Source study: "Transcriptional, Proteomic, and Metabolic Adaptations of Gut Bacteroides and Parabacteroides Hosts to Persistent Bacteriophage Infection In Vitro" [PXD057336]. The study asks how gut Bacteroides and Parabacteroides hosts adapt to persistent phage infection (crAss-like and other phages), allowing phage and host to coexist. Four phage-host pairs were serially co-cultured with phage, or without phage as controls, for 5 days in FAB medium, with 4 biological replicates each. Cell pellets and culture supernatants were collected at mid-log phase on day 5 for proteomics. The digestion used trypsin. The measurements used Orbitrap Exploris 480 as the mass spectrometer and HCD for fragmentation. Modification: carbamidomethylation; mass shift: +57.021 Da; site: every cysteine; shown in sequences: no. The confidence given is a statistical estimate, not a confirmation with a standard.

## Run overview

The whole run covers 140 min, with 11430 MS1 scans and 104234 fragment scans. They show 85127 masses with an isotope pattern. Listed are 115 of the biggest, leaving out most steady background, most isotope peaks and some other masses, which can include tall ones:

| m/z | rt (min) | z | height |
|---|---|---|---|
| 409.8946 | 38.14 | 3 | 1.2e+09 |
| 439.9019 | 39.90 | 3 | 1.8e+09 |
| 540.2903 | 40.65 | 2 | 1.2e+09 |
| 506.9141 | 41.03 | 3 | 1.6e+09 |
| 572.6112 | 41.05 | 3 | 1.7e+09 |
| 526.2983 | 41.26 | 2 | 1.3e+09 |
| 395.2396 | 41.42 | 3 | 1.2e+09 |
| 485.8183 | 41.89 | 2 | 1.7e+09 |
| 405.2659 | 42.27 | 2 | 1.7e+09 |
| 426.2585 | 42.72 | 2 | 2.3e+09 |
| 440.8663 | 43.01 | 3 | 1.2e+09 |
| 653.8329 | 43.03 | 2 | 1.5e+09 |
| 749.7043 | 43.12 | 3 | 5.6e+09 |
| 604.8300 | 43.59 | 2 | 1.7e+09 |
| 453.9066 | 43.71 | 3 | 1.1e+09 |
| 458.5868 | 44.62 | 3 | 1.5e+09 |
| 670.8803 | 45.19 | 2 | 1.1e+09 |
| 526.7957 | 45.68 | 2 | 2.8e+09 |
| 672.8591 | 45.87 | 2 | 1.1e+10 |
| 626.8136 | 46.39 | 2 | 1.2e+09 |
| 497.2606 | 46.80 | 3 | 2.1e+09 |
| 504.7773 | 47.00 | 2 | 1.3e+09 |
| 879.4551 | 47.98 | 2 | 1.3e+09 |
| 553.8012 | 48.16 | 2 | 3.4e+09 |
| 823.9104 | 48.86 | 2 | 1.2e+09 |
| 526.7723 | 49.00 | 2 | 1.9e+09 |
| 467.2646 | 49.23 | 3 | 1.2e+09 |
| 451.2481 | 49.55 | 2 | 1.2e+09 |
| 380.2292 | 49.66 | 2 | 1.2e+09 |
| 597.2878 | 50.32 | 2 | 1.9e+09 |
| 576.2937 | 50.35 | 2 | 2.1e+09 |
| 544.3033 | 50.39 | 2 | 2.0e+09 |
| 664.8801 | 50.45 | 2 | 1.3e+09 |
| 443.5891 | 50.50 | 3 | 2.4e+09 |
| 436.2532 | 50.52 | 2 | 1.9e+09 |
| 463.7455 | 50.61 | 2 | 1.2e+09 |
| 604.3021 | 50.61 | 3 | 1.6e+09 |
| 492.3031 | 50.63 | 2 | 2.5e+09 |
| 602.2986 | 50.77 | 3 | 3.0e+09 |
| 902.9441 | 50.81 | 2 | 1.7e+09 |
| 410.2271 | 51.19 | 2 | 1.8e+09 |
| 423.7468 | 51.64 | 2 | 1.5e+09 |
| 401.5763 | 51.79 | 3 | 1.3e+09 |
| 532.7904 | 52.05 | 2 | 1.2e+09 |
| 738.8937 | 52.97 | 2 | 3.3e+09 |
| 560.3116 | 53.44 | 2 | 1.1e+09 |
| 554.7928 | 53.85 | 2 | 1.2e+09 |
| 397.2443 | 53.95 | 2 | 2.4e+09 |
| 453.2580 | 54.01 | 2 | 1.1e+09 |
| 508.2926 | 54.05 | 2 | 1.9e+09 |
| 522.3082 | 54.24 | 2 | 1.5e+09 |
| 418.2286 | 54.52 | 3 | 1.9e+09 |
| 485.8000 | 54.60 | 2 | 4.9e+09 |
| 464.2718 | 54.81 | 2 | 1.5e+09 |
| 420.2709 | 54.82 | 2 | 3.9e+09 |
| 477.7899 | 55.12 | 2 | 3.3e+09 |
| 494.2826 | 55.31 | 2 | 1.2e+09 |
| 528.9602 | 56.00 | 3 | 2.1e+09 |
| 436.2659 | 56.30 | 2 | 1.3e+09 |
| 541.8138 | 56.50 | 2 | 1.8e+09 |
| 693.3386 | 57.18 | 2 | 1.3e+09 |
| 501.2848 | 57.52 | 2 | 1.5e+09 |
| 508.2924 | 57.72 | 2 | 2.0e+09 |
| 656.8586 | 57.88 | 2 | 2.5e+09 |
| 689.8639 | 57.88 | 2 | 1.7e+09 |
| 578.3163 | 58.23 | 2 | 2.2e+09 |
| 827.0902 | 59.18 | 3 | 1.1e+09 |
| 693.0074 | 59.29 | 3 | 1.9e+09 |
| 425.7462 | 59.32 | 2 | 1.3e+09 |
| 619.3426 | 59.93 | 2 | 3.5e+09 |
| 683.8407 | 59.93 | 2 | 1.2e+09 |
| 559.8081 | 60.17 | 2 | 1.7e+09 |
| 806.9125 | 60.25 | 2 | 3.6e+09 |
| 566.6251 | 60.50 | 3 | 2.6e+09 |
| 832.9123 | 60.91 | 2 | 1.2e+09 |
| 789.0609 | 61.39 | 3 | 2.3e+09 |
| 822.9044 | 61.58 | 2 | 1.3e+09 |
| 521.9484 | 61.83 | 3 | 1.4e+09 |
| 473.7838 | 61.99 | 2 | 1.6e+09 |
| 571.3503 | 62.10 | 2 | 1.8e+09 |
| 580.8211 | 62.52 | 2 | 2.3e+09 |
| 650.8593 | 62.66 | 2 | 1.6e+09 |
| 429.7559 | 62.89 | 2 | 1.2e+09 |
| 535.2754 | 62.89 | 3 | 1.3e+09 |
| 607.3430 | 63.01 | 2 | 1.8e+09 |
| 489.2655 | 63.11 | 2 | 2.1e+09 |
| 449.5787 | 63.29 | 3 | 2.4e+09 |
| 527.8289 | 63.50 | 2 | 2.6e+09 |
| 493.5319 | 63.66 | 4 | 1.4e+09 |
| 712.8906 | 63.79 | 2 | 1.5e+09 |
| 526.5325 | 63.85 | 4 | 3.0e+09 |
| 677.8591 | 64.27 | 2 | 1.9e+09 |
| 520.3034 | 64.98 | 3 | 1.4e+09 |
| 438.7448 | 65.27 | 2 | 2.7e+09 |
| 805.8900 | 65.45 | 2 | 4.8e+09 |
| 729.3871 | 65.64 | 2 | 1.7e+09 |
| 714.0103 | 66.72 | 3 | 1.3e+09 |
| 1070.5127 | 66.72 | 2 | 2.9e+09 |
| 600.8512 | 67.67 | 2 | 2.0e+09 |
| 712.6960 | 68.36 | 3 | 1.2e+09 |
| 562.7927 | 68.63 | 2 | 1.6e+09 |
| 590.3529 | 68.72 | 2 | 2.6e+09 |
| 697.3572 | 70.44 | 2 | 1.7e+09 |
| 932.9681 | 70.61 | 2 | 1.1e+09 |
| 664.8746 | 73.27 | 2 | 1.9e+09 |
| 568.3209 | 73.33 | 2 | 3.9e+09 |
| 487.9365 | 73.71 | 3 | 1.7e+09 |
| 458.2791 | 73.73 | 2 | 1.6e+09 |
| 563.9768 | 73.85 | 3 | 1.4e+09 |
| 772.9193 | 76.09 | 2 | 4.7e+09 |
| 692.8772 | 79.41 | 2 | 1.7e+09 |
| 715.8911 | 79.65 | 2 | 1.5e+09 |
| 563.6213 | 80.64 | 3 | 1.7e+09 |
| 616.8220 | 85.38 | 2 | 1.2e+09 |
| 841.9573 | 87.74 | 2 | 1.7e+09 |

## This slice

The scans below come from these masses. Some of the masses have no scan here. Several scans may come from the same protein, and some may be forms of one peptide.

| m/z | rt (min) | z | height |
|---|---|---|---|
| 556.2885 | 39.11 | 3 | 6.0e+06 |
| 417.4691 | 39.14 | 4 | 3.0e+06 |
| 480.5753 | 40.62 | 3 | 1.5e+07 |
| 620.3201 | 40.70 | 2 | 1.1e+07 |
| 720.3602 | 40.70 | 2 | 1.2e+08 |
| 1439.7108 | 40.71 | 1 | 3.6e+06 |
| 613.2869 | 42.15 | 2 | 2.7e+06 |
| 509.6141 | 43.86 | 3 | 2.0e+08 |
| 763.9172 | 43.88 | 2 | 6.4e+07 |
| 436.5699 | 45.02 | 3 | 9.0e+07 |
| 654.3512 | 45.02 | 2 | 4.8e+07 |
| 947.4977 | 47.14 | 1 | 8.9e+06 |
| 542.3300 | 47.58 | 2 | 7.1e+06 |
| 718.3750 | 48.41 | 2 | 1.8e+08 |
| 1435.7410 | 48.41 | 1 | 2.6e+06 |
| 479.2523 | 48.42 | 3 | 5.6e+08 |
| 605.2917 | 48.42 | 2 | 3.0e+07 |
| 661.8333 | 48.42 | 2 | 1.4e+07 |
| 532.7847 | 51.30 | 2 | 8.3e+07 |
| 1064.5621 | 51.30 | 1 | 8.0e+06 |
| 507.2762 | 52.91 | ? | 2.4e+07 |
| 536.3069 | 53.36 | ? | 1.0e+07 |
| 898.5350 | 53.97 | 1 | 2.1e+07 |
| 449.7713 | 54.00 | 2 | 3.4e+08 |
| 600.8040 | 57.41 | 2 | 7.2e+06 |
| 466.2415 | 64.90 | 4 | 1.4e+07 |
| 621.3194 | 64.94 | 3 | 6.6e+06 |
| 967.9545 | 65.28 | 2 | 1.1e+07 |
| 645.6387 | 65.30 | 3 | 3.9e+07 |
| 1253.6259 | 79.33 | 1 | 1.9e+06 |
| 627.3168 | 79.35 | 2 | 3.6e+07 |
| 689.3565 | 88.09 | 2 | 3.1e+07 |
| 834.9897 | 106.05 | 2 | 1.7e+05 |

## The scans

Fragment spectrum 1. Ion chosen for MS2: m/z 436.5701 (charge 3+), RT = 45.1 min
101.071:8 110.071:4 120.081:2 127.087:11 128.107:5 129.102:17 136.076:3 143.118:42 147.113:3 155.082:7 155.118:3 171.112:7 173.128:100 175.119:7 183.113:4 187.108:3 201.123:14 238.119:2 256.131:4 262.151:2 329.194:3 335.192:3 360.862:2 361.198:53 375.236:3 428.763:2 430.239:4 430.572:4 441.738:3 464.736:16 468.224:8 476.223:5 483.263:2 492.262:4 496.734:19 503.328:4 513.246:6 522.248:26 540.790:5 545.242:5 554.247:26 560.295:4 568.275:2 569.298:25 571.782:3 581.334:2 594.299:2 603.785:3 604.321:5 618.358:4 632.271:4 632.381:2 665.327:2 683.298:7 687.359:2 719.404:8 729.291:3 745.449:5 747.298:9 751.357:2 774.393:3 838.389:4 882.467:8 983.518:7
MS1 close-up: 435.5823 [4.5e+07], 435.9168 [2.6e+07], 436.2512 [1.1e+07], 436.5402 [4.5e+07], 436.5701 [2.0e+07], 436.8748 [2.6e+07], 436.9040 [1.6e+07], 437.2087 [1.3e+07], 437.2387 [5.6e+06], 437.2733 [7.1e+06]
Labelled peaks: y1 (175.12); y2 (262.15); y3 (375.24); y4 (503.33); y5 (618.36); y6 (719.40); y7 (882.47); y7²⁺ (441.74); y8 (983.52); y8²⁺ (492.26); y9²⁺ (540.79); y9³⁺ (360.86); y10²⁺ (569.30); b2 (171.11); y10-H2O²⁺ (560.30); a2 (143.12); parent-H2O³⁺ (430.57); internal GPT-H2O (238.12); internal GPT (256.13); imm. Y (136.08)
ID: GIGPTYTDKISR [99%]
Protein: Adenylosuccinate synthetase (purA, A0A412Y5X7, Bacteroides intestinalis)

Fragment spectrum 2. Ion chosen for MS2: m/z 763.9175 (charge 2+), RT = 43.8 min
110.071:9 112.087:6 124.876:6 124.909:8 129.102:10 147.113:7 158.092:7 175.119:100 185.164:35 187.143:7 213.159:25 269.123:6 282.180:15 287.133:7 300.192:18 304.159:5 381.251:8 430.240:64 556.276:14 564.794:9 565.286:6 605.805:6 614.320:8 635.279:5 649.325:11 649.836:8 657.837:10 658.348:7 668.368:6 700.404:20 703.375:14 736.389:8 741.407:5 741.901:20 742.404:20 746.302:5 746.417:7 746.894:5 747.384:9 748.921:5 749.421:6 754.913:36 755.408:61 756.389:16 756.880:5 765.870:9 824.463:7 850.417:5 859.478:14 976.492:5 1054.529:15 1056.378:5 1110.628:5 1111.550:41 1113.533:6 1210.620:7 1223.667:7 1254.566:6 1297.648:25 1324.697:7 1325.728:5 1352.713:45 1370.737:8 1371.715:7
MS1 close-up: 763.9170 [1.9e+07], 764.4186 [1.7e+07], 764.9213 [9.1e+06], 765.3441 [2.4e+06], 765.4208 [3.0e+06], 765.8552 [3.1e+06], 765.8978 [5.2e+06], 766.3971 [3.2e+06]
Labelled peaks: y1 (175.12); y2 (304.16); y6 (703.38); y7 (859.48); y7²⁺ (430.24); y10²⁺ (564.79); y11²⁺ (614.32); y12²⁺ (657.84); b2 (213.16); b3 (300.19); b7 (668.37); b8 (824.46); b12 (1223.67); b13 (1352.71); y1-NH3 (158.09); y2-NH3 (287.13); y9-NH3 (1054.53); y10-NH3 (1111.55); y10-NH3²⁺ (556.28); y11-NH3 (1210.62); y11-NH3²⁺ (605.81); y12-NH3 (1297.65); y12-NH3²⁺ (649.33); b3-H2O (282.18); b4-H2O (381.25); a2 (185.16); parent-H2O²⁺ (754.91); parent-NH3²⁺ (755.41); imm. R-NH3 (112.09)
ID: IVSVGPDRGQTIER [99%]
Protein: Adenylosuccinate synthetase (purA, A0A412Y5X7, Bacteroides intestinalis)

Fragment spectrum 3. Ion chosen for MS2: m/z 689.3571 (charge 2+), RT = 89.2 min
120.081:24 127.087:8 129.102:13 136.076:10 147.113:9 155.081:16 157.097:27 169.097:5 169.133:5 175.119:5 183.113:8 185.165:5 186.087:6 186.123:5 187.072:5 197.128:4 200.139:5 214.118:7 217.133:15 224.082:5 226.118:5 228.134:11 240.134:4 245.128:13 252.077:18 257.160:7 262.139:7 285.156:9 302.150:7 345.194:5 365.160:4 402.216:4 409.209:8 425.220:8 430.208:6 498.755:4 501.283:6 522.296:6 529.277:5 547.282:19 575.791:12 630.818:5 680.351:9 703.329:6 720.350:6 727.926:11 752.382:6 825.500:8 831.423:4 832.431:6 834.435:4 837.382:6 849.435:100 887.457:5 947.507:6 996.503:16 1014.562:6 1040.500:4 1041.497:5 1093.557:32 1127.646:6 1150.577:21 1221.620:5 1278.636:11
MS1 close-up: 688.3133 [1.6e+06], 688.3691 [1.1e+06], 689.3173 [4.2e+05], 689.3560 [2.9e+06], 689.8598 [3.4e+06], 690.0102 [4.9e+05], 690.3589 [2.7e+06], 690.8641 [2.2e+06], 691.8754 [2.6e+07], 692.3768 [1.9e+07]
Labelled peaks: y1 (147.11); y2 (262.14); y3 (409.21); y4 (522.30); y6 (752.38); y7 (849.44); y7²⁺ (425.22); y8 (996.50); y8²⁺ (498.76); y9 (1093.56); y9²⁺ (547.28); y10 (1150.58); y10²⁺ (575.79); y11 (1221.62); y12 (1278.64); b2 (157.10); b3 (228.13); b4 (285.16); b6 (529.28); y7-H2O (831.42); y12-H2O²⁺ (630.82); a2 (129.10); a3 (200.14); a4 (257.16); a6 (501.28); parent-H2O²⁺ (680.35); internal GP-CO (127.09); internal GP (155.08); internal GAG (186.09); internal PF-CO (217.13); internal AGP (226.12); internal PF (245.13); internal GPF (302.15); internal PTELFD (703.33); imm. F (120.08)
ID: VGAGPFPTELFDK [99%]
Protein: Adenylosuccinate synthetase (purA, A0A412Y5X7, Bacteroides intestinalis)

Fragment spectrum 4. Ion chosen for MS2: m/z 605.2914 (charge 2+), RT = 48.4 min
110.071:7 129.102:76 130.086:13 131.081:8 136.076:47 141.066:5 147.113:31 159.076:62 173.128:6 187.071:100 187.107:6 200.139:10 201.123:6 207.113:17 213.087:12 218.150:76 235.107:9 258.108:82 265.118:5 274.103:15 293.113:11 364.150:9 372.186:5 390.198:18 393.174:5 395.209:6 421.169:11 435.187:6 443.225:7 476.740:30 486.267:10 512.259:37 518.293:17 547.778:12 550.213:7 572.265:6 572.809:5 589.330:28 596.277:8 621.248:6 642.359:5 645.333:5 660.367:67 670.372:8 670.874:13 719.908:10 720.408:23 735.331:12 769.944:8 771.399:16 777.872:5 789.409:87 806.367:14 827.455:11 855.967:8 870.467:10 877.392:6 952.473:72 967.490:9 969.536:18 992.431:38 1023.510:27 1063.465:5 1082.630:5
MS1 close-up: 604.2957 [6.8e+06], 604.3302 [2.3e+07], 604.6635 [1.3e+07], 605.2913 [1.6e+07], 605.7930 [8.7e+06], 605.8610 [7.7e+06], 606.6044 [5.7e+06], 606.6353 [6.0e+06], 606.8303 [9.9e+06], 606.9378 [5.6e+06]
Labelled peaks: y1 (147.11); y2 (218.15); y4 (390.20); y5 (518.29); y6 (589.33); y7 (660.37); y8 (789.41); y8²⁺ (395.21); y9 (952.47); y9²⁺ (476.74); y10 (1023.51); y10²⁺ (512.26); y11²⁺ (547.78); b2 (187.07); b3 (258.11); b4 (421.17); b5 (550.21); b6 (621.25); b10 (992.43); b11 (1063.47); y1-H2O (129.10); y1-NH3 (130.09); y2-H2O (200.14); y2-NH3 (201.12); y4-H2O (372.19); y7-H2O (642.36); y8-H2O (771.40); a2 (159.08); a4 (393.17); internal AY-CO (207.11); internal AY (235.11); internal YE-CO (265.12); internal YE (293.11); internal AYE (364.15); internal AAYE (435.19); imm. Y (136.08)
ID: DAAYEAAKGDAK [99%]
Protein: Adenylosuccinate synthetase (purA, A0A412Y5X7, Bacteroides intestinalis)

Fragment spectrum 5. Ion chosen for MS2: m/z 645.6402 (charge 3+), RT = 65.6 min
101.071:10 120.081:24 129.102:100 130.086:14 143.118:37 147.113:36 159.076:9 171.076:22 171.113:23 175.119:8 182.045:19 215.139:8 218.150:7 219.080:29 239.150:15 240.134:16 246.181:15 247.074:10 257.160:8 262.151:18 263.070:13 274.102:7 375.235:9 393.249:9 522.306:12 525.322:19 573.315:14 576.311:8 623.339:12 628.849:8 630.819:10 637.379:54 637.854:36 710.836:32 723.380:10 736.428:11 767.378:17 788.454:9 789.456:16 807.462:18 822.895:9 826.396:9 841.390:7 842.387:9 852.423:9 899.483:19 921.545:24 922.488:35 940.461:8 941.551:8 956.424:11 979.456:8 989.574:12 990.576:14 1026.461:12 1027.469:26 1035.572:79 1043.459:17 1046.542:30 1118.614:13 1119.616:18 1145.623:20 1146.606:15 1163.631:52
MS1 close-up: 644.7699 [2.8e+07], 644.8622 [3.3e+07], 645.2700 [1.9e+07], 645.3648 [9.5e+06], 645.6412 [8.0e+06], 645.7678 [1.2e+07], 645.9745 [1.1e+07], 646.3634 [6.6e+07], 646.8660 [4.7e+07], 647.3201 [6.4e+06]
Labelled peaks: y1 (175.12); y6 (576.31); y7 (723.38); y8 (852.42); y12²⁺ (630.82); y13²⁺ (710.84); y14²⁺ (767.38); b2 (159.08); b3 (274.10); y15-NH3²⁺ (822.90); imm. Q (101.07); imm. F (120.08)
ID: TGDQICTLGHEFGSVTGR [90%]
Protein: Adenylosuccinate synthetase (purA, A0A412Y5X7, Bacteroides intestinalis)
Looks chimeric with: KQLDALTEFVK, 2+, precursor 646.36. Ions: y1 (147.11); y2 (246.18); b2 (257.16); y3 (393.25); y5 (623.34); y6 (736.43); y7 (807.46); b8 (899.48); y8 (922.49); y9 (1035.57); b10 (1145.62); y10 (1163.63)

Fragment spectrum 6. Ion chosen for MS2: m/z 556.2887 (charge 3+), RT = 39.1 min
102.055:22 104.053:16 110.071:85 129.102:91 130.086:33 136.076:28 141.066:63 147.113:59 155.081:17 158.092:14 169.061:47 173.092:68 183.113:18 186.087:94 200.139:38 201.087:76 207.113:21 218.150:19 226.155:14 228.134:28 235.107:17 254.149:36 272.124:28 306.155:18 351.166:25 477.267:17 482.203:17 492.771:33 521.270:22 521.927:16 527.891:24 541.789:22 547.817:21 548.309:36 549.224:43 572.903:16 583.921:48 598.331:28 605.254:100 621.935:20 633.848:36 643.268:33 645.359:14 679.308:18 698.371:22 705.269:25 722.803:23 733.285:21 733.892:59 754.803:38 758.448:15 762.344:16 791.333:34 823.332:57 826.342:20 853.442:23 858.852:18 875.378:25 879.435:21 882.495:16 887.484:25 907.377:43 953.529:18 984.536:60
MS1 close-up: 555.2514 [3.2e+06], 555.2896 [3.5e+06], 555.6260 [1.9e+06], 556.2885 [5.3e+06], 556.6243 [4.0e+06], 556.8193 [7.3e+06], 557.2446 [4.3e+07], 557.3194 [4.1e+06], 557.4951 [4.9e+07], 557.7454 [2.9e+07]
Labelled peaks: y8 (882.50); y9 (953.53); y9²⁺ (477.27); y10²⁺ (541.79); y11²⁺ (598.33); y12²⁺ (633.85); y13²⁺ (698.37); y14²⁺ (733.89); b2 (201.09); b3 (272.12); y1-NH3 (158.09); a2 (173.09); imm. E (102.06); imm. H (110.07)
ID: AEAEALEASGHNLKAR [90%]
Protein: Adenylosuccinate synthetase (purA, A0A412Y5X7, Bacteroides intestinalis)
Looks chimeric with: KPEIAEANIK, 2+, precursor 556.82. Ions: y1 (147.11); b2 (226.16); y6 (645.36); b8 (853.44); y8 (887.48); y9 (984.54)

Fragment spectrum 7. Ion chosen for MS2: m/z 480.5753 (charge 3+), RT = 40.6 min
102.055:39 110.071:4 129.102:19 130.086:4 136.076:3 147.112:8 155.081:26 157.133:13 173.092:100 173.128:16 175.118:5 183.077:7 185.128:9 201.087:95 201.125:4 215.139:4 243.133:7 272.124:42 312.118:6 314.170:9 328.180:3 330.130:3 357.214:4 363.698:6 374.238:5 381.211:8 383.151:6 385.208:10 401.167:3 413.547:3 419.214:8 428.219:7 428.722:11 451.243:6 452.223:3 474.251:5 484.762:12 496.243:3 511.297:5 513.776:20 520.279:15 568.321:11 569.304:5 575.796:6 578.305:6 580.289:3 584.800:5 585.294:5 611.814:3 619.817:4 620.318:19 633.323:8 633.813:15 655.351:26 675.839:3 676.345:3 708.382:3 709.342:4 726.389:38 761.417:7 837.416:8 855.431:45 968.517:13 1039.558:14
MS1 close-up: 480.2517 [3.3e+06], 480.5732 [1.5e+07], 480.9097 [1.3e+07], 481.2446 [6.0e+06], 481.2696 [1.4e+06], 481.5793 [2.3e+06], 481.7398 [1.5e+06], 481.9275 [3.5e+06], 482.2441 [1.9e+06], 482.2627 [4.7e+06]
Compared with scan 6, the neutral mass is about 227.14 Da lighter. Shared peaks include scan 6's b2 and b3. Shifted by that mass, divided by the ion's charge: that scan's y8 to 655.35 (y6 here), y9 to 726.39 (y7 here), y9²⁺ to 363.70 (y7²⁺ here), y10²⁺ to 428.22 (y8²⁺ here), y11²⁺ to 484.76 (y9²⁺ here).
Labelled peaks: y1 (147.11); y3 (374.24); y4 (511.30); y5 (568.32); y6 (655.35); y6²⁺ (328.18); y7 (726.39); y7²⁺ (363.70); y8 (855.43); y8²⁺ (428.22); y9 (968.52); y9²⁺ (484.76); y10 (1039.56); y10²⁺ (520.28); y11²⁺ (584.80); y12²⁺ (620.32); b2 (201.09); b3 (272.12); b4 (401.17); y1-H2O (129.10); y1-NH3 (130.09); y3-NH3 (357.21); y7-H2O (708.38); y8-H2O (837.42); y8-H2O²⁺ (419.21); y11-H2O²⁺ (575.80); y13-H2O²⁺ (675.84); b2-H2O (183.08); a2 (173.09); internal AL-CO (157.13); internal AL (185.13); internal LE-CO (215.14); internal LE (243.13); internal EAE-H2O (312.12); internal EAL (314.17); internal EAE (330.13); internal AEAL (385.21); imm. E (102.06); imm. H (110.07); y13-H2O²⁺ M+1 (676.35)
ID: AEAEALEASGHNLK [99%]
Protein: Adenylosuccinate synthetase (purA, A0A412Y5X7, Bacteroides intestinalis)

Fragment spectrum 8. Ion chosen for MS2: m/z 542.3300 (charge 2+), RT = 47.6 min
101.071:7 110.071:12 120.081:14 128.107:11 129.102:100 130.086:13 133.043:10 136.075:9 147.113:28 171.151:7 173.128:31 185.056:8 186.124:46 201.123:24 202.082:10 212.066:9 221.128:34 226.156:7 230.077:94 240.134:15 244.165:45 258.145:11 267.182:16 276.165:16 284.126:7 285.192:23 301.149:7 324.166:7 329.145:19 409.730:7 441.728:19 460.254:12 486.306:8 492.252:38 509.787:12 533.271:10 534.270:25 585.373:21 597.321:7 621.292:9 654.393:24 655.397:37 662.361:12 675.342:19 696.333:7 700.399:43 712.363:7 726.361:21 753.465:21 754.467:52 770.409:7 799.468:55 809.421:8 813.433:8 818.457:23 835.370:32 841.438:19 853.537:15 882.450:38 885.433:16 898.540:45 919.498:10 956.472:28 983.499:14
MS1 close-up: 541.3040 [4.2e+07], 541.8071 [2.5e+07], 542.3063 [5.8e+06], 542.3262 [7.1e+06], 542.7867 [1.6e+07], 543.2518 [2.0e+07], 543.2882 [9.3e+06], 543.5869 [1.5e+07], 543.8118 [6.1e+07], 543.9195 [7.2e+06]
Labelled peaks: y4 (486.31); y5 (585.37); y6 (700.40); y7 (799.47); y8 (898.54); b2 (186.12); b3 (285.19); b3-H2O (267.18)
ID: GKVVDVLTPR [99%]
Protein: Adenylosuccinate synthetase (purA, A0A412Y5X7, Bacteroides intestinalis)

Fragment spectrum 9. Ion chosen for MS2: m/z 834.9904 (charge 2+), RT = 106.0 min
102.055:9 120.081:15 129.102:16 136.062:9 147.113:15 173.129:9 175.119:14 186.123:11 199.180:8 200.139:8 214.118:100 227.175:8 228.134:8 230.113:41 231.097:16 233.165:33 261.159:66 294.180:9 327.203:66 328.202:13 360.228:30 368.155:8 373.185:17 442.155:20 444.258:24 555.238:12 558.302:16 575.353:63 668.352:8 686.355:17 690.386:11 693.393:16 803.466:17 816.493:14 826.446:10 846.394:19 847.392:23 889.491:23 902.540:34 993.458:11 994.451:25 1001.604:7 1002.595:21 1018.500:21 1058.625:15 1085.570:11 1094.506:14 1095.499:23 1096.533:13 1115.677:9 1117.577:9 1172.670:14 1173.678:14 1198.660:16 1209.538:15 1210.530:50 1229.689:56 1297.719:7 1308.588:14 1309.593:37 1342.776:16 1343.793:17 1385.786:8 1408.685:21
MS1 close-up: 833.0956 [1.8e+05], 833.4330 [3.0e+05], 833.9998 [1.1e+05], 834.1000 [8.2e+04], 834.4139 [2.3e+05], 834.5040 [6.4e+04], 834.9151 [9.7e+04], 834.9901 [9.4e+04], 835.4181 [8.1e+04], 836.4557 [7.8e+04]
Labelled peaks: y1 (147.11); y2 (294.18); y5 (575.35); y6 (690.39); y7 (803.47); y8 (902.54); y9 (1001.60); y10 (1058.63); y11 (1172.67); y12 (1229.69); y13 (1342.78); b2 (214.12); b3 (327.20); y1-H2O (129.10); b12-H2O (1173.68); a2 (186.12); imm. F (120.08)
ID: VNIIGNGVVLDPALFK [99%]
Protein: Adenylosuccinate synthetase (purA, A0A412Y5X7, Bacteroides intestinalis)
Looks chimeric with: LFVVDTFCGANPATR, 2+, precursor 834.41. Ions: y1 (175.12); b2 (261.16); b3 (360.23); y4 (444.26); y5 (558.30); y7 (686.36); y8 (846.39); y9 (993.46); y10 (1094.51); y11 (1209.54)

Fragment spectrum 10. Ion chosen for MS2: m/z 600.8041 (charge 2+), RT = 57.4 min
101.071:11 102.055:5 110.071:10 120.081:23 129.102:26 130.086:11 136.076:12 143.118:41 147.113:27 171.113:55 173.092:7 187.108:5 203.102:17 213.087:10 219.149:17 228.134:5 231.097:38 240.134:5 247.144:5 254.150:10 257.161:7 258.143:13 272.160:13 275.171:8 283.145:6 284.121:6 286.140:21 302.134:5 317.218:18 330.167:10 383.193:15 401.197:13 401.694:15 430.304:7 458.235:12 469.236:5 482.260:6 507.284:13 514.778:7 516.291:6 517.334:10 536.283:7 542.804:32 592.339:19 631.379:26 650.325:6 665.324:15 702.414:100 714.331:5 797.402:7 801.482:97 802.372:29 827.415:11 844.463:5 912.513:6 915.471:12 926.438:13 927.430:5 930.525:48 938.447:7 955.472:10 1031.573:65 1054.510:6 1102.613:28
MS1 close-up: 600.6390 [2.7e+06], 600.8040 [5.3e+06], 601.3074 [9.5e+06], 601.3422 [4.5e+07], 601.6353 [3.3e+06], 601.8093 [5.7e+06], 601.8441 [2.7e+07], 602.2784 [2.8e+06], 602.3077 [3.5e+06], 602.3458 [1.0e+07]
Labelled peaks: y1 (147.11); y2 (275.17); y5 (665.32); y6 (802.37); y6²⁺ (401.69); y7 (915.47); y7²⁺ (458.24); y8²⁺ (514.78); b3 (286.14); b5 (536.28); b6 (650.33); b7 (797.40); b8 (926.44); y1-H2O (129.10); y1-NH3 (130.09); y2-H2O (257.16); a3 (258.14); imm. Q (101.07); imm. E (102.06); imm. H (110.07); imm. F (120.08)
ID: GDILHNFEQK [99%]
Protein: Adenylosuccinate synthetase (purA, A0A412Y5X7, Bacteroides intestinalis)

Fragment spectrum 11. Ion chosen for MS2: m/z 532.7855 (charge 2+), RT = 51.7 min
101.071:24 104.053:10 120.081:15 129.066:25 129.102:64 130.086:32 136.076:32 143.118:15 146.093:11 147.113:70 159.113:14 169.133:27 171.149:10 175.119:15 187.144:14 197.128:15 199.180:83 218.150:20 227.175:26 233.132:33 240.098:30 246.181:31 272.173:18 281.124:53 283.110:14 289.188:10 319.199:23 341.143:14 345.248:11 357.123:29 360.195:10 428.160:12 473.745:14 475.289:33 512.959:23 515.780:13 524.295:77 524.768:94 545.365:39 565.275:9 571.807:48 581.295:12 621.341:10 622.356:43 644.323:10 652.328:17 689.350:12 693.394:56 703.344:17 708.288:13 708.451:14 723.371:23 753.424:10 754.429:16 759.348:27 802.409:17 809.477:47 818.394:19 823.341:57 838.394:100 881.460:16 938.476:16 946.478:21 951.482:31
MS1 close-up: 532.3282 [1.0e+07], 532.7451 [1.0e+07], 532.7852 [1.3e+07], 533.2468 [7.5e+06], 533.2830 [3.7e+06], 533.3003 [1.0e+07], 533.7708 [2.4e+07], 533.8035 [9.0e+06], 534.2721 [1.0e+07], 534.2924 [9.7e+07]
Labelled peaks: y1 (147.11); y2 (218.15); y3 (289.19); y5 (581.30); y6 (652.33); y7 (723.37); y8 (838.39); y9 (951.48); b2 (227.18); y1-H2O (129.10); y1-NH3 (130.09); a2 (199.18); imm. Y (136.08)
ID: ILDAAYEAAK [99%]
Protein: Adenylosuccinate synthetase (purA, A0A412Y5X7, Bacteroides intestinalis)
Looks chimeric with: QGGMAFGVTAK, 2+, precursor 533.77. Ions: y3 (319.20); y5 (475.29); y6 (622.36); y7 (693.39); y9 (881.46); y10 (938.48)

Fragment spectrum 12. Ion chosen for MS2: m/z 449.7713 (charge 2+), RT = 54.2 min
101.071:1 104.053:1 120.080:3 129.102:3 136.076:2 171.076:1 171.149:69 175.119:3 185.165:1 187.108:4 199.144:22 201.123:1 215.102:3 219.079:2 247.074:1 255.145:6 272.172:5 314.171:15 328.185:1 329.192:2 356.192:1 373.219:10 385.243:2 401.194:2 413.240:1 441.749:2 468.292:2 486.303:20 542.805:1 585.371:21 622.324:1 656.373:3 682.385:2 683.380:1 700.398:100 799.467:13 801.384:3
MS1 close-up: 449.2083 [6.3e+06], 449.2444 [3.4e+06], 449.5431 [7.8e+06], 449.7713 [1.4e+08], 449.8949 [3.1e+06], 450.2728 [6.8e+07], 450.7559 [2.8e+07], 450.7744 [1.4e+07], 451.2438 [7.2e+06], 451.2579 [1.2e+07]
Against scan 8, the neutral mass is about 185.12 Da lighter. Recurring here: that scan's y4, y5, y6 and y7.
Labelled peaks: y1 (175.12); y2 (272.17); y3 (373.22); y4 (486.30); y5 (585.37); y6 (700.40); y7 (799.47); b2 (199.14); b3 (314.17); b4 (413.24); y2-NH3 (255.15); y3-NH3 (356.19); y4-H2O (468.29); y6-H2O (682.39); a2 (171.15); a4 (385.24); internal VD-CO (187.11); internal VD (215.10); internal DVL (328.19)
ID: VVDVLTPR [99%]
Protein: Adenylosuccinate synthetase (purA, A0A412Y5X7, Bacteroides intestinalis)

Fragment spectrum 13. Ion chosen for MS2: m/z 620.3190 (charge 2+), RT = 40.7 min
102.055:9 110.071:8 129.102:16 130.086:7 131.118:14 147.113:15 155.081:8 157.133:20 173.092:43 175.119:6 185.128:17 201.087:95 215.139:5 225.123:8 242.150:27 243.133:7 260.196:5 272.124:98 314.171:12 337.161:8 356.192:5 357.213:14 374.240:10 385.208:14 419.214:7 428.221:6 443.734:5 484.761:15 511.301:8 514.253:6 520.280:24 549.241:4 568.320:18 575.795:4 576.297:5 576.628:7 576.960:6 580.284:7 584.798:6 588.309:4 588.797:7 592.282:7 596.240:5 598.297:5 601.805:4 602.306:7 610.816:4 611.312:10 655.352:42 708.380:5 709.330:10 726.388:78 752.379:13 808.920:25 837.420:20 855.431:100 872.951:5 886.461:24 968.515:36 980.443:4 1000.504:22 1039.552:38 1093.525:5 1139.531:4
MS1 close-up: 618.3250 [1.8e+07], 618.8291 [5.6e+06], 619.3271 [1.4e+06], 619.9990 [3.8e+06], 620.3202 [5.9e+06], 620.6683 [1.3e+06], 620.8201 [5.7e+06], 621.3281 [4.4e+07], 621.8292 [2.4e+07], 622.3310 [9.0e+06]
Compared with scan 7, the neutral mass is about 200.08 Da lighter. Recurring here: that scan's y7, y8, y8²⁺, y9, y9²⁺, y10, y10²⁺ and y11²⁺.
Labelled peaks: y1 (147.11); y2 (260.20); y3 (374.24); y4 (511.30); y5 (568.32); y6 (655.35); y7 (726.39); y8 (855.43); y8²⁺ (428.22); y9 (968.52); y9²⁺ (484.76); y10 (1039.55); y10²⁺ (520.28); y11²⁺ (584.80); b2 (201.09); b3 (272.12); b4 (385.21); b5 (514.25); b10 (980.44); b11 (1093.53); y1-H2O (129.10); y1-NH3 (130.09); y3-NH3 (357.21); y7-H2O (708.38); y8-H2O (837.42); y8-H2O²⁺ (419.21); y11-H2O²⁺ (575.80); a2 (173.09); parent-H2O²⁺ (611.31); internal AL-CO (157.13); internal AL (185.13); internal LE-CO (215.14); internal LE-H2O (225.12); internal LE (243.13); internal EAL (314.17); imm. E (102.06); imm. H (110.07); y11-H2O²⁺ M+1 (576.30)
ID: AEALEASGHNLK [99%]
Protein: Adenylosuccinate synthetase (purA, A0A412Y5X7, Bacteroides intestinalis)

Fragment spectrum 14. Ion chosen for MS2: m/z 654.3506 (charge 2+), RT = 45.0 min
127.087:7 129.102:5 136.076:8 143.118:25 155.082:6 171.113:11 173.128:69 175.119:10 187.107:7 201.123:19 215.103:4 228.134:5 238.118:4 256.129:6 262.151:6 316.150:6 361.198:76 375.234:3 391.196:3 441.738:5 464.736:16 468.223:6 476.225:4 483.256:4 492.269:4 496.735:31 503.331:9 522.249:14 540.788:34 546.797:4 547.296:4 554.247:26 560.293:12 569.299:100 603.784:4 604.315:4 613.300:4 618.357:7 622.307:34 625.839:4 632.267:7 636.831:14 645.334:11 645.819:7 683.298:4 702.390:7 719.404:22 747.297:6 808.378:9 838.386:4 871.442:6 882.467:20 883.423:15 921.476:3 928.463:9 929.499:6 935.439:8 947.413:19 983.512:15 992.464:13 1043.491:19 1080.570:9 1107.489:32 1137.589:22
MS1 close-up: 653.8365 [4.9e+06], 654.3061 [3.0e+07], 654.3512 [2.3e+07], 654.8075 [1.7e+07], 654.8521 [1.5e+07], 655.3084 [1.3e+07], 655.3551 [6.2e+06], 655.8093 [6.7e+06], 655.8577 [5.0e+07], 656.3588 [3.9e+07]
The same neutral mass as scan 1, in a different charge state and at about the same time. Recurring here: that scan's y4, y5, y6, y7, y7²⁺, y8, y9²⁺ and y10²⁺.
Labelled peaks: y1 (175.12); y2 (262.15); y3 (375.23); y4 (503.33); y5 (618.36); y6 (719.40); y7 (882.47); y7²⁺ (441.74); y8 (983.51); y9 (1080.57); y9²⁺ (540.79); y10 (1137.59); y10²⁺ (569.30); y11²⁺ (625.84); b2 (171.11); b3 (228.13); y8-H2O²⁺ (483.26); y10-H2O²⁺ (560.29); a2 (143.12); internal GPT-H2O (238.12); internal GPT (256.13); imm. Y (136.08)
ID: GIGPTYTDKISR [99%]
Protein: Adenylosuccinate synthetase (purA, A0A412Y5X7, Bacteroides intestinalis)

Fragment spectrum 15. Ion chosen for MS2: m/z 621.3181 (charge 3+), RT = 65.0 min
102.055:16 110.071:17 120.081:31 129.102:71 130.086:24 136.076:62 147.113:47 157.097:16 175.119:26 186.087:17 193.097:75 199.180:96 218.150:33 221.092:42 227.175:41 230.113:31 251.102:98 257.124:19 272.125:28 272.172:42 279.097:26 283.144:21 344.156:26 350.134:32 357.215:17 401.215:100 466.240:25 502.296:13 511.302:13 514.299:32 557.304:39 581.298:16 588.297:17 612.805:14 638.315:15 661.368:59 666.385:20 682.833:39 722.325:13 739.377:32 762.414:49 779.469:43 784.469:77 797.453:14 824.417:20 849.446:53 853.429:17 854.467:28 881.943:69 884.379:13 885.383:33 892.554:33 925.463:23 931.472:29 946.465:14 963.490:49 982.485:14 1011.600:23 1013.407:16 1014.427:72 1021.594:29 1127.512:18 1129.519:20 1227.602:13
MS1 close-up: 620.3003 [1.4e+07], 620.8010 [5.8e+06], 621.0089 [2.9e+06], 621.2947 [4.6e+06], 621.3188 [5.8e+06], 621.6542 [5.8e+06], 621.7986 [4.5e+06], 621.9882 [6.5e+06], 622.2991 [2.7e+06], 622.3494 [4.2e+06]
Labelled peaks: y1 (147.11); y2 (218.15); y5 (581.30); y10 (1227.60); y11²⁺ (682.83); y12²⁺ (739.38); y14²⁺ (853.43); y15²⁺ (881.94); y15³⁺ (588.30); b2 (157.10); b3 (272.13); y1-NH3 (130.09); a2 (129.10); parent²⁺ (931.47); imm. E (102.06); imm. H (110.07); imm. F (120.08); imm. Y (136.08)
ID: VGDILHNFEQKYAEAK [99%]
Protein: Adenylosuccinate synthetase (purA, A0A412Y5X7, Bacteroides intestinalis)
Looks chimeric with: DYNSTFIPER, 2+, precursor 621.29. Ions: y1 (175.12); b2 (279.10); y3 (401.22); y4 (514.30); y5 (661.37); y6 (762.41); y7 (849.45); y8 (963.49)

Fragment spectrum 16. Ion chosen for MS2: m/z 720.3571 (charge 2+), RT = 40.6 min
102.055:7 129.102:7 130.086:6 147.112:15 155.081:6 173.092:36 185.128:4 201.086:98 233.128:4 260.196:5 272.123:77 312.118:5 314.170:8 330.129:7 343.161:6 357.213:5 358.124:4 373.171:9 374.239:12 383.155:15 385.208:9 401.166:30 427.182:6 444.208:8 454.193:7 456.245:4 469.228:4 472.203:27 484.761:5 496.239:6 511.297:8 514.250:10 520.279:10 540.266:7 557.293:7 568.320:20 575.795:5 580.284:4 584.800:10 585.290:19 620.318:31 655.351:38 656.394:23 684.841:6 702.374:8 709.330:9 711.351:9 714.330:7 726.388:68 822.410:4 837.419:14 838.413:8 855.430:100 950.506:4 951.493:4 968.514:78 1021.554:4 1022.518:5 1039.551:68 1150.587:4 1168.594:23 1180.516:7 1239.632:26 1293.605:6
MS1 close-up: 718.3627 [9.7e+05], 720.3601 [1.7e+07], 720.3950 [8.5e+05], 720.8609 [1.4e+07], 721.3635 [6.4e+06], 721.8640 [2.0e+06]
Same neutral mass as scan 7, at another charge and at about the same time. Shared peaks include that scan's y7, y8, y9, y9²⁺, y10, y10²⁺, y11²⁺ and y12²⁺.
Labelled peaks: y1 (147.11); y2 (260.20); y3 (374.24); y4 (511.30); y5 (568.32); y6 (655.35); y7 (726.39); y8 (855.43); y9 (968.51); y9²⁺ (484.76); y10 (1039.55); y10²⁺ (520.28); y11 (1168.59); y11²⁺ (584.80); y12 (1239.63); y12²⁺ (620.32); y13²⁺ (684.84); b2 (201.09); b3 (272.12); b4 (401.17); b5 (472.20); b6 (585.29); b7 (714.33); b12 (1180.52); b13 (1293.61); y1-H2O (129.10); y1-NH3 (130.09); y3-NH3 (357.21); y8-H2O (837.42); y9-H2O (950.51); y9-NH3 (951.49); y10-NH3 (1022.52); y11-H2O (1150.59); y11-H2O²⁺ (575.80); b4-H2O (383.16); b5-H2O (454.19); a2 (173.09); a4 (373.17); a5 (444.21); a6 (557.29); parent-H2O²⁺ (711.35); internal AL (185.13); internal EAE-H2O (312.12); internal EAL (314.17); internal EAE (330.13); internal AEAL (385.21); imm. E (102.06)
ID: AEAEALEASGHNLK [99%]
Protein: Adenylosuccinate synthetase (purA, A0A412Y5X7, Bacteroides intestinalis)

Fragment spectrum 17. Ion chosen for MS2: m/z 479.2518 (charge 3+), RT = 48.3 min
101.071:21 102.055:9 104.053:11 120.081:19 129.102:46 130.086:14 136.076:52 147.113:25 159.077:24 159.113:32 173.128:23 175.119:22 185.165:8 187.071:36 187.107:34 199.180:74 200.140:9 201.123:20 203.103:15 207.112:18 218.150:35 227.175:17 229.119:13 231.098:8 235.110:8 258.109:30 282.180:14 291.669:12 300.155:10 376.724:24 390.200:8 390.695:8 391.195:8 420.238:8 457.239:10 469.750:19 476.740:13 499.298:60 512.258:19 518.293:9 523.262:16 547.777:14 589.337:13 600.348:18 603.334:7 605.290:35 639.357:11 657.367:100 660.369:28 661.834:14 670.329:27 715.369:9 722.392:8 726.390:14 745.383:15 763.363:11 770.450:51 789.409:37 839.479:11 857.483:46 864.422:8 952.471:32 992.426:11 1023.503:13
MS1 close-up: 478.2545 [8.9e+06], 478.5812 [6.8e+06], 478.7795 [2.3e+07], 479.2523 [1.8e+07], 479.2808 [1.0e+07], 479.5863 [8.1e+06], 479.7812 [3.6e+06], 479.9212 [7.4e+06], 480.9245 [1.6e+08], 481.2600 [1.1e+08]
Compared with scan 4, the neutral mass is about 226.17 Da heavier. The two peak together, so the shorter may have broken off the longer in the ion source. Recurring here: that scan's y5, y7, y8, y9, y9²⁺, y10, y10²⁺ and y11²⁺.
Labelled peaks: y1 (147.11); y2 (218.15); y4 (390.20); y5 (518.29); y7 (660.37); y8 (789.41); y9 (952.47); y9²⁺ (476.74); y10 (1023.50); y10²⁺ (512.26); y11²⁺ (547.78); y12²⁺ (605.29); y13²⁺ (661.83); b2 (227.18); y1-H2O (129.10); y1-NH3 (130.09); y2-H2O (200.14); y2-NH3 (201.12); a2 (199.18); internal DAA (258.11); internal LDA (300.16); imm. E (102.06); imm. Y (136.08)
ID: ILDAAYEAAKGDAK [99%]
Protein: Adenylosuccinate synthetase (purA, A0A412Y5X7, Bacteroides intestinalis)
Looks chimeric with: VSLGTPQVR, 2+, precursor 478.78. Ions: y1 (175.12); b2 (187.11); y4 (499.30); y5 (600.35); y6 (657.37); y7 (770.45); y8 (857.48)

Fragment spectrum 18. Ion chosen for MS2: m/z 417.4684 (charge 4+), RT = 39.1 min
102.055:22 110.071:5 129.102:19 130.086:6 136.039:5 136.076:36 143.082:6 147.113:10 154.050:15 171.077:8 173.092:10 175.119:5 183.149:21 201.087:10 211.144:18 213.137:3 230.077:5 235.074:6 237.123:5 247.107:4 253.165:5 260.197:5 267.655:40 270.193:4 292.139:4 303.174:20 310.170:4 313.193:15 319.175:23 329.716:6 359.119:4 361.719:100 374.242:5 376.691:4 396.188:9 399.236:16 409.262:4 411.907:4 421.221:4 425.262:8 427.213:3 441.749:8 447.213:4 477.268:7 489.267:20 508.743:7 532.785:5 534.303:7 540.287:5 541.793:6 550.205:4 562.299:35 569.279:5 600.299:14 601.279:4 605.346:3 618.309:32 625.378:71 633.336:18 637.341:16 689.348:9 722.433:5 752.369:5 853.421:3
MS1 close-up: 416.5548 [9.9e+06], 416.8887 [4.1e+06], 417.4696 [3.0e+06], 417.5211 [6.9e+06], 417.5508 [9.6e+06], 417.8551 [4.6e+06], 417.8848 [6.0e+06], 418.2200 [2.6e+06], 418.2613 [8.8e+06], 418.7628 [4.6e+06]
The same neutral mass as scan 6, at another charge and at about the same time. The peaks in common include scan 6's b2, y9²⁺ and y10²⁺.
Labelled peaks: y1 (175.12); y8²⁺ (441.75); y9²⁺ (477.27); y10²⁺ (541.79); b2 (201.09); y10-H2O²⁺ (532.79); a2 (173.09); imm. E (102.06); imm. H (110.07)
ID: AEAEALEASGHNLKAR [90%]
Protein: Adenylosuccinate synthetase (purA, A0A412Y5X7, Bacteroides intestinalis)
Looks chimeric with: SM[+15.9949]YTDPDHLR, 3+, precursor 417.52. Ions: b2 (235.07); y3 (425.26); y4 (540.29); y5 (637.34); y6 (752.37); y7 (853.42)

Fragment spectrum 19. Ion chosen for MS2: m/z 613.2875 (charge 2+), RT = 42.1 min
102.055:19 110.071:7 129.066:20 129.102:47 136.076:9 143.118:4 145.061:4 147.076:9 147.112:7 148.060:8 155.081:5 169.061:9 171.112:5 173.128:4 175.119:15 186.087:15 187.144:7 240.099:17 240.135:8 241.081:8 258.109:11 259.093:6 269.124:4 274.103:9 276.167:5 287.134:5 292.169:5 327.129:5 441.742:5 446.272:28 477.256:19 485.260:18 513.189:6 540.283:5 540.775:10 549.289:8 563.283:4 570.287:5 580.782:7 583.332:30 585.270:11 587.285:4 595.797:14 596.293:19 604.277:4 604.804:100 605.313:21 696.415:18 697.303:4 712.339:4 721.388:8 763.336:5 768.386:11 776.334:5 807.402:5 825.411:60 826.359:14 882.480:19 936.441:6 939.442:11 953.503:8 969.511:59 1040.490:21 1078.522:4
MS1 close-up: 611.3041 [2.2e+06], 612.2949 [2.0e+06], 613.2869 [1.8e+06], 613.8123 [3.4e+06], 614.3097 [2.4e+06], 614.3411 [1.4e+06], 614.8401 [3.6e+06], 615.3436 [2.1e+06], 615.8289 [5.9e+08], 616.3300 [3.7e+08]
Labelled peaks: y1 (148.06); y6 (826.36); y7 (939.44); y8 (1040.49); b2 (186.09); b3 (287.13); b9 (1078.52); y2-H2O (259.09); b2-NH3 (169.06); b3-H2O (269.12); parent-H2O²⁺ (604.28); imm. E (102.06); imm. Y (136.08)
ID: GQTIERYTEE [90%]
Protein: Adenylosuccinate synthetase (purA, A0A412Y5X7, Bacteroides intestinalis)

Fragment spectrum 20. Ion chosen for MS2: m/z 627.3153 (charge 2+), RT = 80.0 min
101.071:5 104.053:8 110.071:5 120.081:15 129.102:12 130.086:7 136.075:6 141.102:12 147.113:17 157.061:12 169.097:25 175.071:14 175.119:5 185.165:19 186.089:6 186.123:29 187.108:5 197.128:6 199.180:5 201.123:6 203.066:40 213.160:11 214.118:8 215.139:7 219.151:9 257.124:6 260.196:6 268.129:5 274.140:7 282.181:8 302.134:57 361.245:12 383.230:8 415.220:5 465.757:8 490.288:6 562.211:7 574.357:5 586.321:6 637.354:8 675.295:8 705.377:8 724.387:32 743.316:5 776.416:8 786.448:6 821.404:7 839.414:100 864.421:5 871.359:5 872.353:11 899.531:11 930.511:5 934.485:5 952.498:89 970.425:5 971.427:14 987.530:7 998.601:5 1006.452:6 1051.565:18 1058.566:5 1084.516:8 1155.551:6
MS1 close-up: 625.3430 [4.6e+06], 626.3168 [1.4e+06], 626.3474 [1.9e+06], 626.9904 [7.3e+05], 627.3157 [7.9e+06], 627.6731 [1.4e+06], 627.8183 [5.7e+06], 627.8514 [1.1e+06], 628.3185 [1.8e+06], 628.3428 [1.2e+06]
Labelled peaks: y1 (147.11); y2 (260.20); y3 (361.25); y4 (490.29); y5 (637.35); y6 (724.39); y7 (839.41); y8 (952.50); y9 (1051.57); b2 (203.07); b3 (302.13); b4 (415.22); y1-H2O (129.10); y1-NH3 (130.09); y7-H2O (821.40); y8-H2O (934.49); a2 (175.07); a3 (274.14); internal VL-CO (185.17); internal TI-H2O (197.13); internal VL (213.16); internal TI (215.14); imm. F (120.08)
ID: SDVLDSFETIK [99%]
Protein: Adenylosuccinate synthetase (purA, A0A412Y5X7, Bacteroides intestinalis)

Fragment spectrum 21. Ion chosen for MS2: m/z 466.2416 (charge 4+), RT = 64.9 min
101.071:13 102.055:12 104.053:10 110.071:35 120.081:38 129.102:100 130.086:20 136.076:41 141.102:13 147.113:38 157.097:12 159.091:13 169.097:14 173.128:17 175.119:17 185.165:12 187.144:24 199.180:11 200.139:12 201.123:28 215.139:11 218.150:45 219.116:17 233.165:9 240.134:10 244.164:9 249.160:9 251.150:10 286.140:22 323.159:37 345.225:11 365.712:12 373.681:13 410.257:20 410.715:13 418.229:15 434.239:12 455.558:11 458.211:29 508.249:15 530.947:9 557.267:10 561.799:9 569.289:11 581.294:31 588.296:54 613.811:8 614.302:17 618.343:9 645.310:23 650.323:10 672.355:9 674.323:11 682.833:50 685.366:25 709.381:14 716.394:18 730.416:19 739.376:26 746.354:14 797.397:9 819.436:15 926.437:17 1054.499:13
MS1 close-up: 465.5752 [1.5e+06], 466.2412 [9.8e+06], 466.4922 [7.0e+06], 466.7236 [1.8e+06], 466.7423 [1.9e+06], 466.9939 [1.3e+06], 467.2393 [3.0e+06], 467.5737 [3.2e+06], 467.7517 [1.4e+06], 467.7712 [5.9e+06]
Same neutral mass as scan 15, in a different charge state and at about the same time. Shared peaks include scan 15's b2, y1, y2, y5, y11²⁺, y12²⁺ and y15³⁺.
Labelled peaks: y1 (147.11); y2 (218.15); y4 (418.23); y5 (581.29); y6 (709.38); y10²⁺ (614.30); y11²⁺ (682.83); y11³⁺ (455.56); y12²⁺ (739.38); y13³⁺ (530.95); y14³⁺ (569.29); y15³⁺ (588.30); b2 (157.10); y1-NH3 (130.09); y2-H2O (200.14); y2-NH3 (201.12); y7-H2O (819.44); y7-NH3²⁺ (410.72); y11-NH3²⁺ (674.32); a2 (129.10); internal LH (251.15); internal GDI (286.14); imm. Q (101.07); imm. E (102.06); imm. H (110.07); imm. F (120.08); imm. Y (136.08)
ID: VGDILHNFEQKYAEAK [99%]
Protein: Adenylosuccinate synthetase (purA, A0A412Y5X7, Bacteroides intestinalis)

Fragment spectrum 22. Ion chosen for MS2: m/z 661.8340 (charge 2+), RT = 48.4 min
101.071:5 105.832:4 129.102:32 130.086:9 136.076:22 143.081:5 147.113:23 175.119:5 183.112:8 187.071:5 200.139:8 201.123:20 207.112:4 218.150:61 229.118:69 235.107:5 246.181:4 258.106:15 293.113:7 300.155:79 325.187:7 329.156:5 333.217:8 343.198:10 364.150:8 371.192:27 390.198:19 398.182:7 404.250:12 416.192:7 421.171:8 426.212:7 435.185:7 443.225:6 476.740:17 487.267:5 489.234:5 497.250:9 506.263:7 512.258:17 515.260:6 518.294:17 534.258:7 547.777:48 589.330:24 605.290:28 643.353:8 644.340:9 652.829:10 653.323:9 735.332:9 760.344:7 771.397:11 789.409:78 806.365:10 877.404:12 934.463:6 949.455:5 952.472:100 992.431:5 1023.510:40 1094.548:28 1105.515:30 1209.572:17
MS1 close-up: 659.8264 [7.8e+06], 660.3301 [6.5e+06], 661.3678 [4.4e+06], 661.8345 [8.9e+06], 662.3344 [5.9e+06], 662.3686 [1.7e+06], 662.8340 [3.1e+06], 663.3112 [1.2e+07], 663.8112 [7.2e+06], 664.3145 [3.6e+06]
Compared with scan 17, this peptide measures about 113.08 Da lighter. The two peak together, so the shorter may have broken off the longer in the ion source. Recurring here: scan 17's y5, y8, y9, y9²⁺, y10, y10²⁺, y11²⁺ and y12²⁺.
Labelled peaks: y1 (147.11); y2 (218.15); y4 (390.20); y5 (518.29); y6 (589.33); y8 (789.41); y9 (952.47); y9²⁺ (476.74); y10 (1023.51); y10²⁺ (512.26); y11 (1094.55); y11²⁺ (547.78); y12 (1209.57); y12²⁺ (605.29); b2 (229.12); b3 (300.16); b4 (371.19); b5 (534.26); b11 (1105.52); y1-H2O (129.10); y1-NH3 (130.09); y2-H2O (200.14); y8-H2O (771.40); y9-H2O (934.46); a2 (201.12); a4 (343.20); a5 (506.26); parent-H2O²⁺ (652.83); parent-NH3²⁺ (653.32); internal AA (143.08); internal DA (187.07); internal AY-CO (207.11); internal AY (235.11); internal YE (293.11); internal AYE (364.15); internal DAAY (421.17); internal AAYE (435.19); imm. Y (136.08)
ID: LDAAYEAAKGDAK [99%]
Protein: Adenylosuccinate synthetase (purA, A0A412Y5X7, Bacteroides intestinalis)

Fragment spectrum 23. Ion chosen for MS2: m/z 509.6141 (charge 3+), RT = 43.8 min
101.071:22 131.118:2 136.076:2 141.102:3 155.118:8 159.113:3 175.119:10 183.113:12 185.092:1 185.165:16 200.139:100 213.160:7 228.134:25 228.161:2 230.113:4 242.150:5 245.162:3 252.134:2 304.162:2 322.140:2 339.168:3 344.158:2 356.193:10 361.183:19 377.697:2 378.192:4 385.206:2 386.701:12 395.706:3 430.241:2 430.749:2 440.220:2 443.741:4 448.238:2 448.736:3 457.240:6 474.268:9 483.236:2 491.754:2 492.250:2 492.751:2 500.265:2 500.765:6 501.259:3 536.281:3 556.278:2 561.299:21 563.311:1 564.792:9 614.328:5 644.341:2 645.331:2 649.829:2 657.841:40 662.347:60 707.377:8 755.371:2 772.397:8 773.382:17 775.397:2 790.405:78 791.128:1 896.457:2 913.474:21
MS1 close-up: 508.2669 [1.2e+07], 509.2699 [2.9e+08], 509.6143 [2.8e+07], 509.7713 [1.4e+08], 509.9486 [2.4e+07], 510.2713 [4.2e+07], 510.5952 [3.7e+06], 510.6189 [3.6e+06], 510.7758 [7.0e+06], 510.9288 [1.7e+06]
Same neutral mass as scan 2, in a different charge state and at about the same time. Recurring here: scan 2's b2, y1, y2, y7²⁺, y10²⁺, y11²⁺ and y12²⁺.
Labelled peaks: y1 (175.12); y2 (304.16); y7²⁺ (430.24); y9²⁺ (536.28); y10²⁺ (564.79); y11²⁺ (614.33); y12²⁺ (657.84); y13²⁺ (707.38); b2 (213.16); y10-NH3²⁺ (556.28); a2 (185.17); imm. Q (101.07)
ID: IVSVGPDRGQTIER [99%]
Protein: Adenylosuccinate synthetase (purA, A0A412Y5X7, Bacteroides intestinalis)
Looks chimeric with: NLQTSLGER, 2+, precursor 509.27. Ions: b2 (228.13); b3 (356.19); y3 (361.18); b4 (457.24); y4 (474.27); y5 (561.30); y6 (662.35); y7 (790.41)

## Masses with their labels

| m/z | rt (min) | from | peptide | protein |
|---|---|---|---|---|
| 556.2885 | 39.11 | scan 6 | AEAEALEASGHNLKAR | purA |
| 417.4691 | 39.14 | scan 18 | AEAEALEASGHNLKAR | purA |
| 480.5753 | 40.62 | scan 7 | AEAEALEASGHNLK | purA |
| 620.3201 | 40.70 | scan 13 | AEALEASGHNLK | purA |
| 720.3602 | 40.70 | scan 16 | AEAEALEASGHNLK | purA |
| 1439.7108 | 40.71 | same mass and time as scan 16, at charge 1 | AEAEALEASGHNLK | purA |
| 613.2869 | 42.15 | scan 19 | GQTIERYTEE | purA |
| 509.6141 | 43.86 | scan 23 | IVSVGPDRGQTIER | purA |
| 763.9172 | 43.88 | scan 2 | IVSVGPDRGQTIER | purA |
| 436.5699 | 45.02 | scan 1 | GIGPTYTDKISR | purA |
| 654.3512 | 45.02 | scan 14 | GIGPTYTDKISR | purA |
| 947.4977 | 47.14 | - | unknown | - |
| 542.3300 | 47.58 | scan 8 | GKVVDVLTPR | purA |
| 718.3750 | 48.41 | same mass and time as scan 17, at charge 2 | ILDAAYEAAKGDAK | purA |
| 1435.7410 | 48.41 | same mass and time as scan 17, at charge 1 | ILDAAYEAAKGDAK | purA |
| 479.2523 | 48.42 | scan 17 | ILDAAYEAAKGDAK | purA |
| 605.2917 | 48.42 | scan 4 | DAAYEAAKGDAK | purA |
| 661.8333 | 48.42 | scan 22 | LDAAYEAAKGDAK | purA |
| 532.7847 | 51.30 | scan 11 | ILDAAYEAAK | purA |
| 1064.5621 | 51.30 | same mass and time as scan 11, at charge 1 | ILDAAYEAAK | purA |
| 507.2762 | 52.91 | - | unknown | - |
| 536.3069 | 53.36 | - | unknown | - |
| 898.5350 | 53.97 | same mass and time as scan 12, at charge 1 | VVDVLTPR | purA |
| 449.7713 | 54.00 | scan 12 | VVDVLTPR | purA |
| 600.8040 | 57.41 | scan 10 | GDILHNFEQK | purA |
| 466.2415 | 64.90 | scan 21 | VGDILHNFEQKYAEAK | purA |
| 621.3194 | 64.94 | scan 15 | VGDILHNFEQKYAEAK | purA |
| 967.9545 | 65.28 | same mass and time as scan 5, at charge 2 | TGDQICTLGHEFGSVTGR | purA |
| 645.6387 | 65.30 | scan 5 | TGDQICTLGHEFGSVTGR | purA |
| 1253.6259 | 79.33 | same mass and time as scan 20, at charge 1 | SDVLDSFETIK | purA |
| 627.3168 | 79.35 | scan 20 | SDVLDSFETIK | purA |
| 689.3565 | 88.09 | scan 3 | VGAGPFPTELFDK | purA |
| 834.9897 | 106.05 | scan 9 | VNIIGNGVVLDPALFK | purA |

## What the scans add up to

- Scans 1, 2, 3, 4, 5, 6, 7, 8, 9, 10, 11, 12, 13, 14, 15, 16, 17, 18, 19, 20, 21, 22 and 23: 18 peptides of Adenylosuccinate synthetase (purA, A0A412Y5X7, Bacteroides intestinalis). These scans cover residues 17-26, 65-96, 112-125, 132-143, 148-163, 270-300, 329-339 and 406-423 of its 423 residues.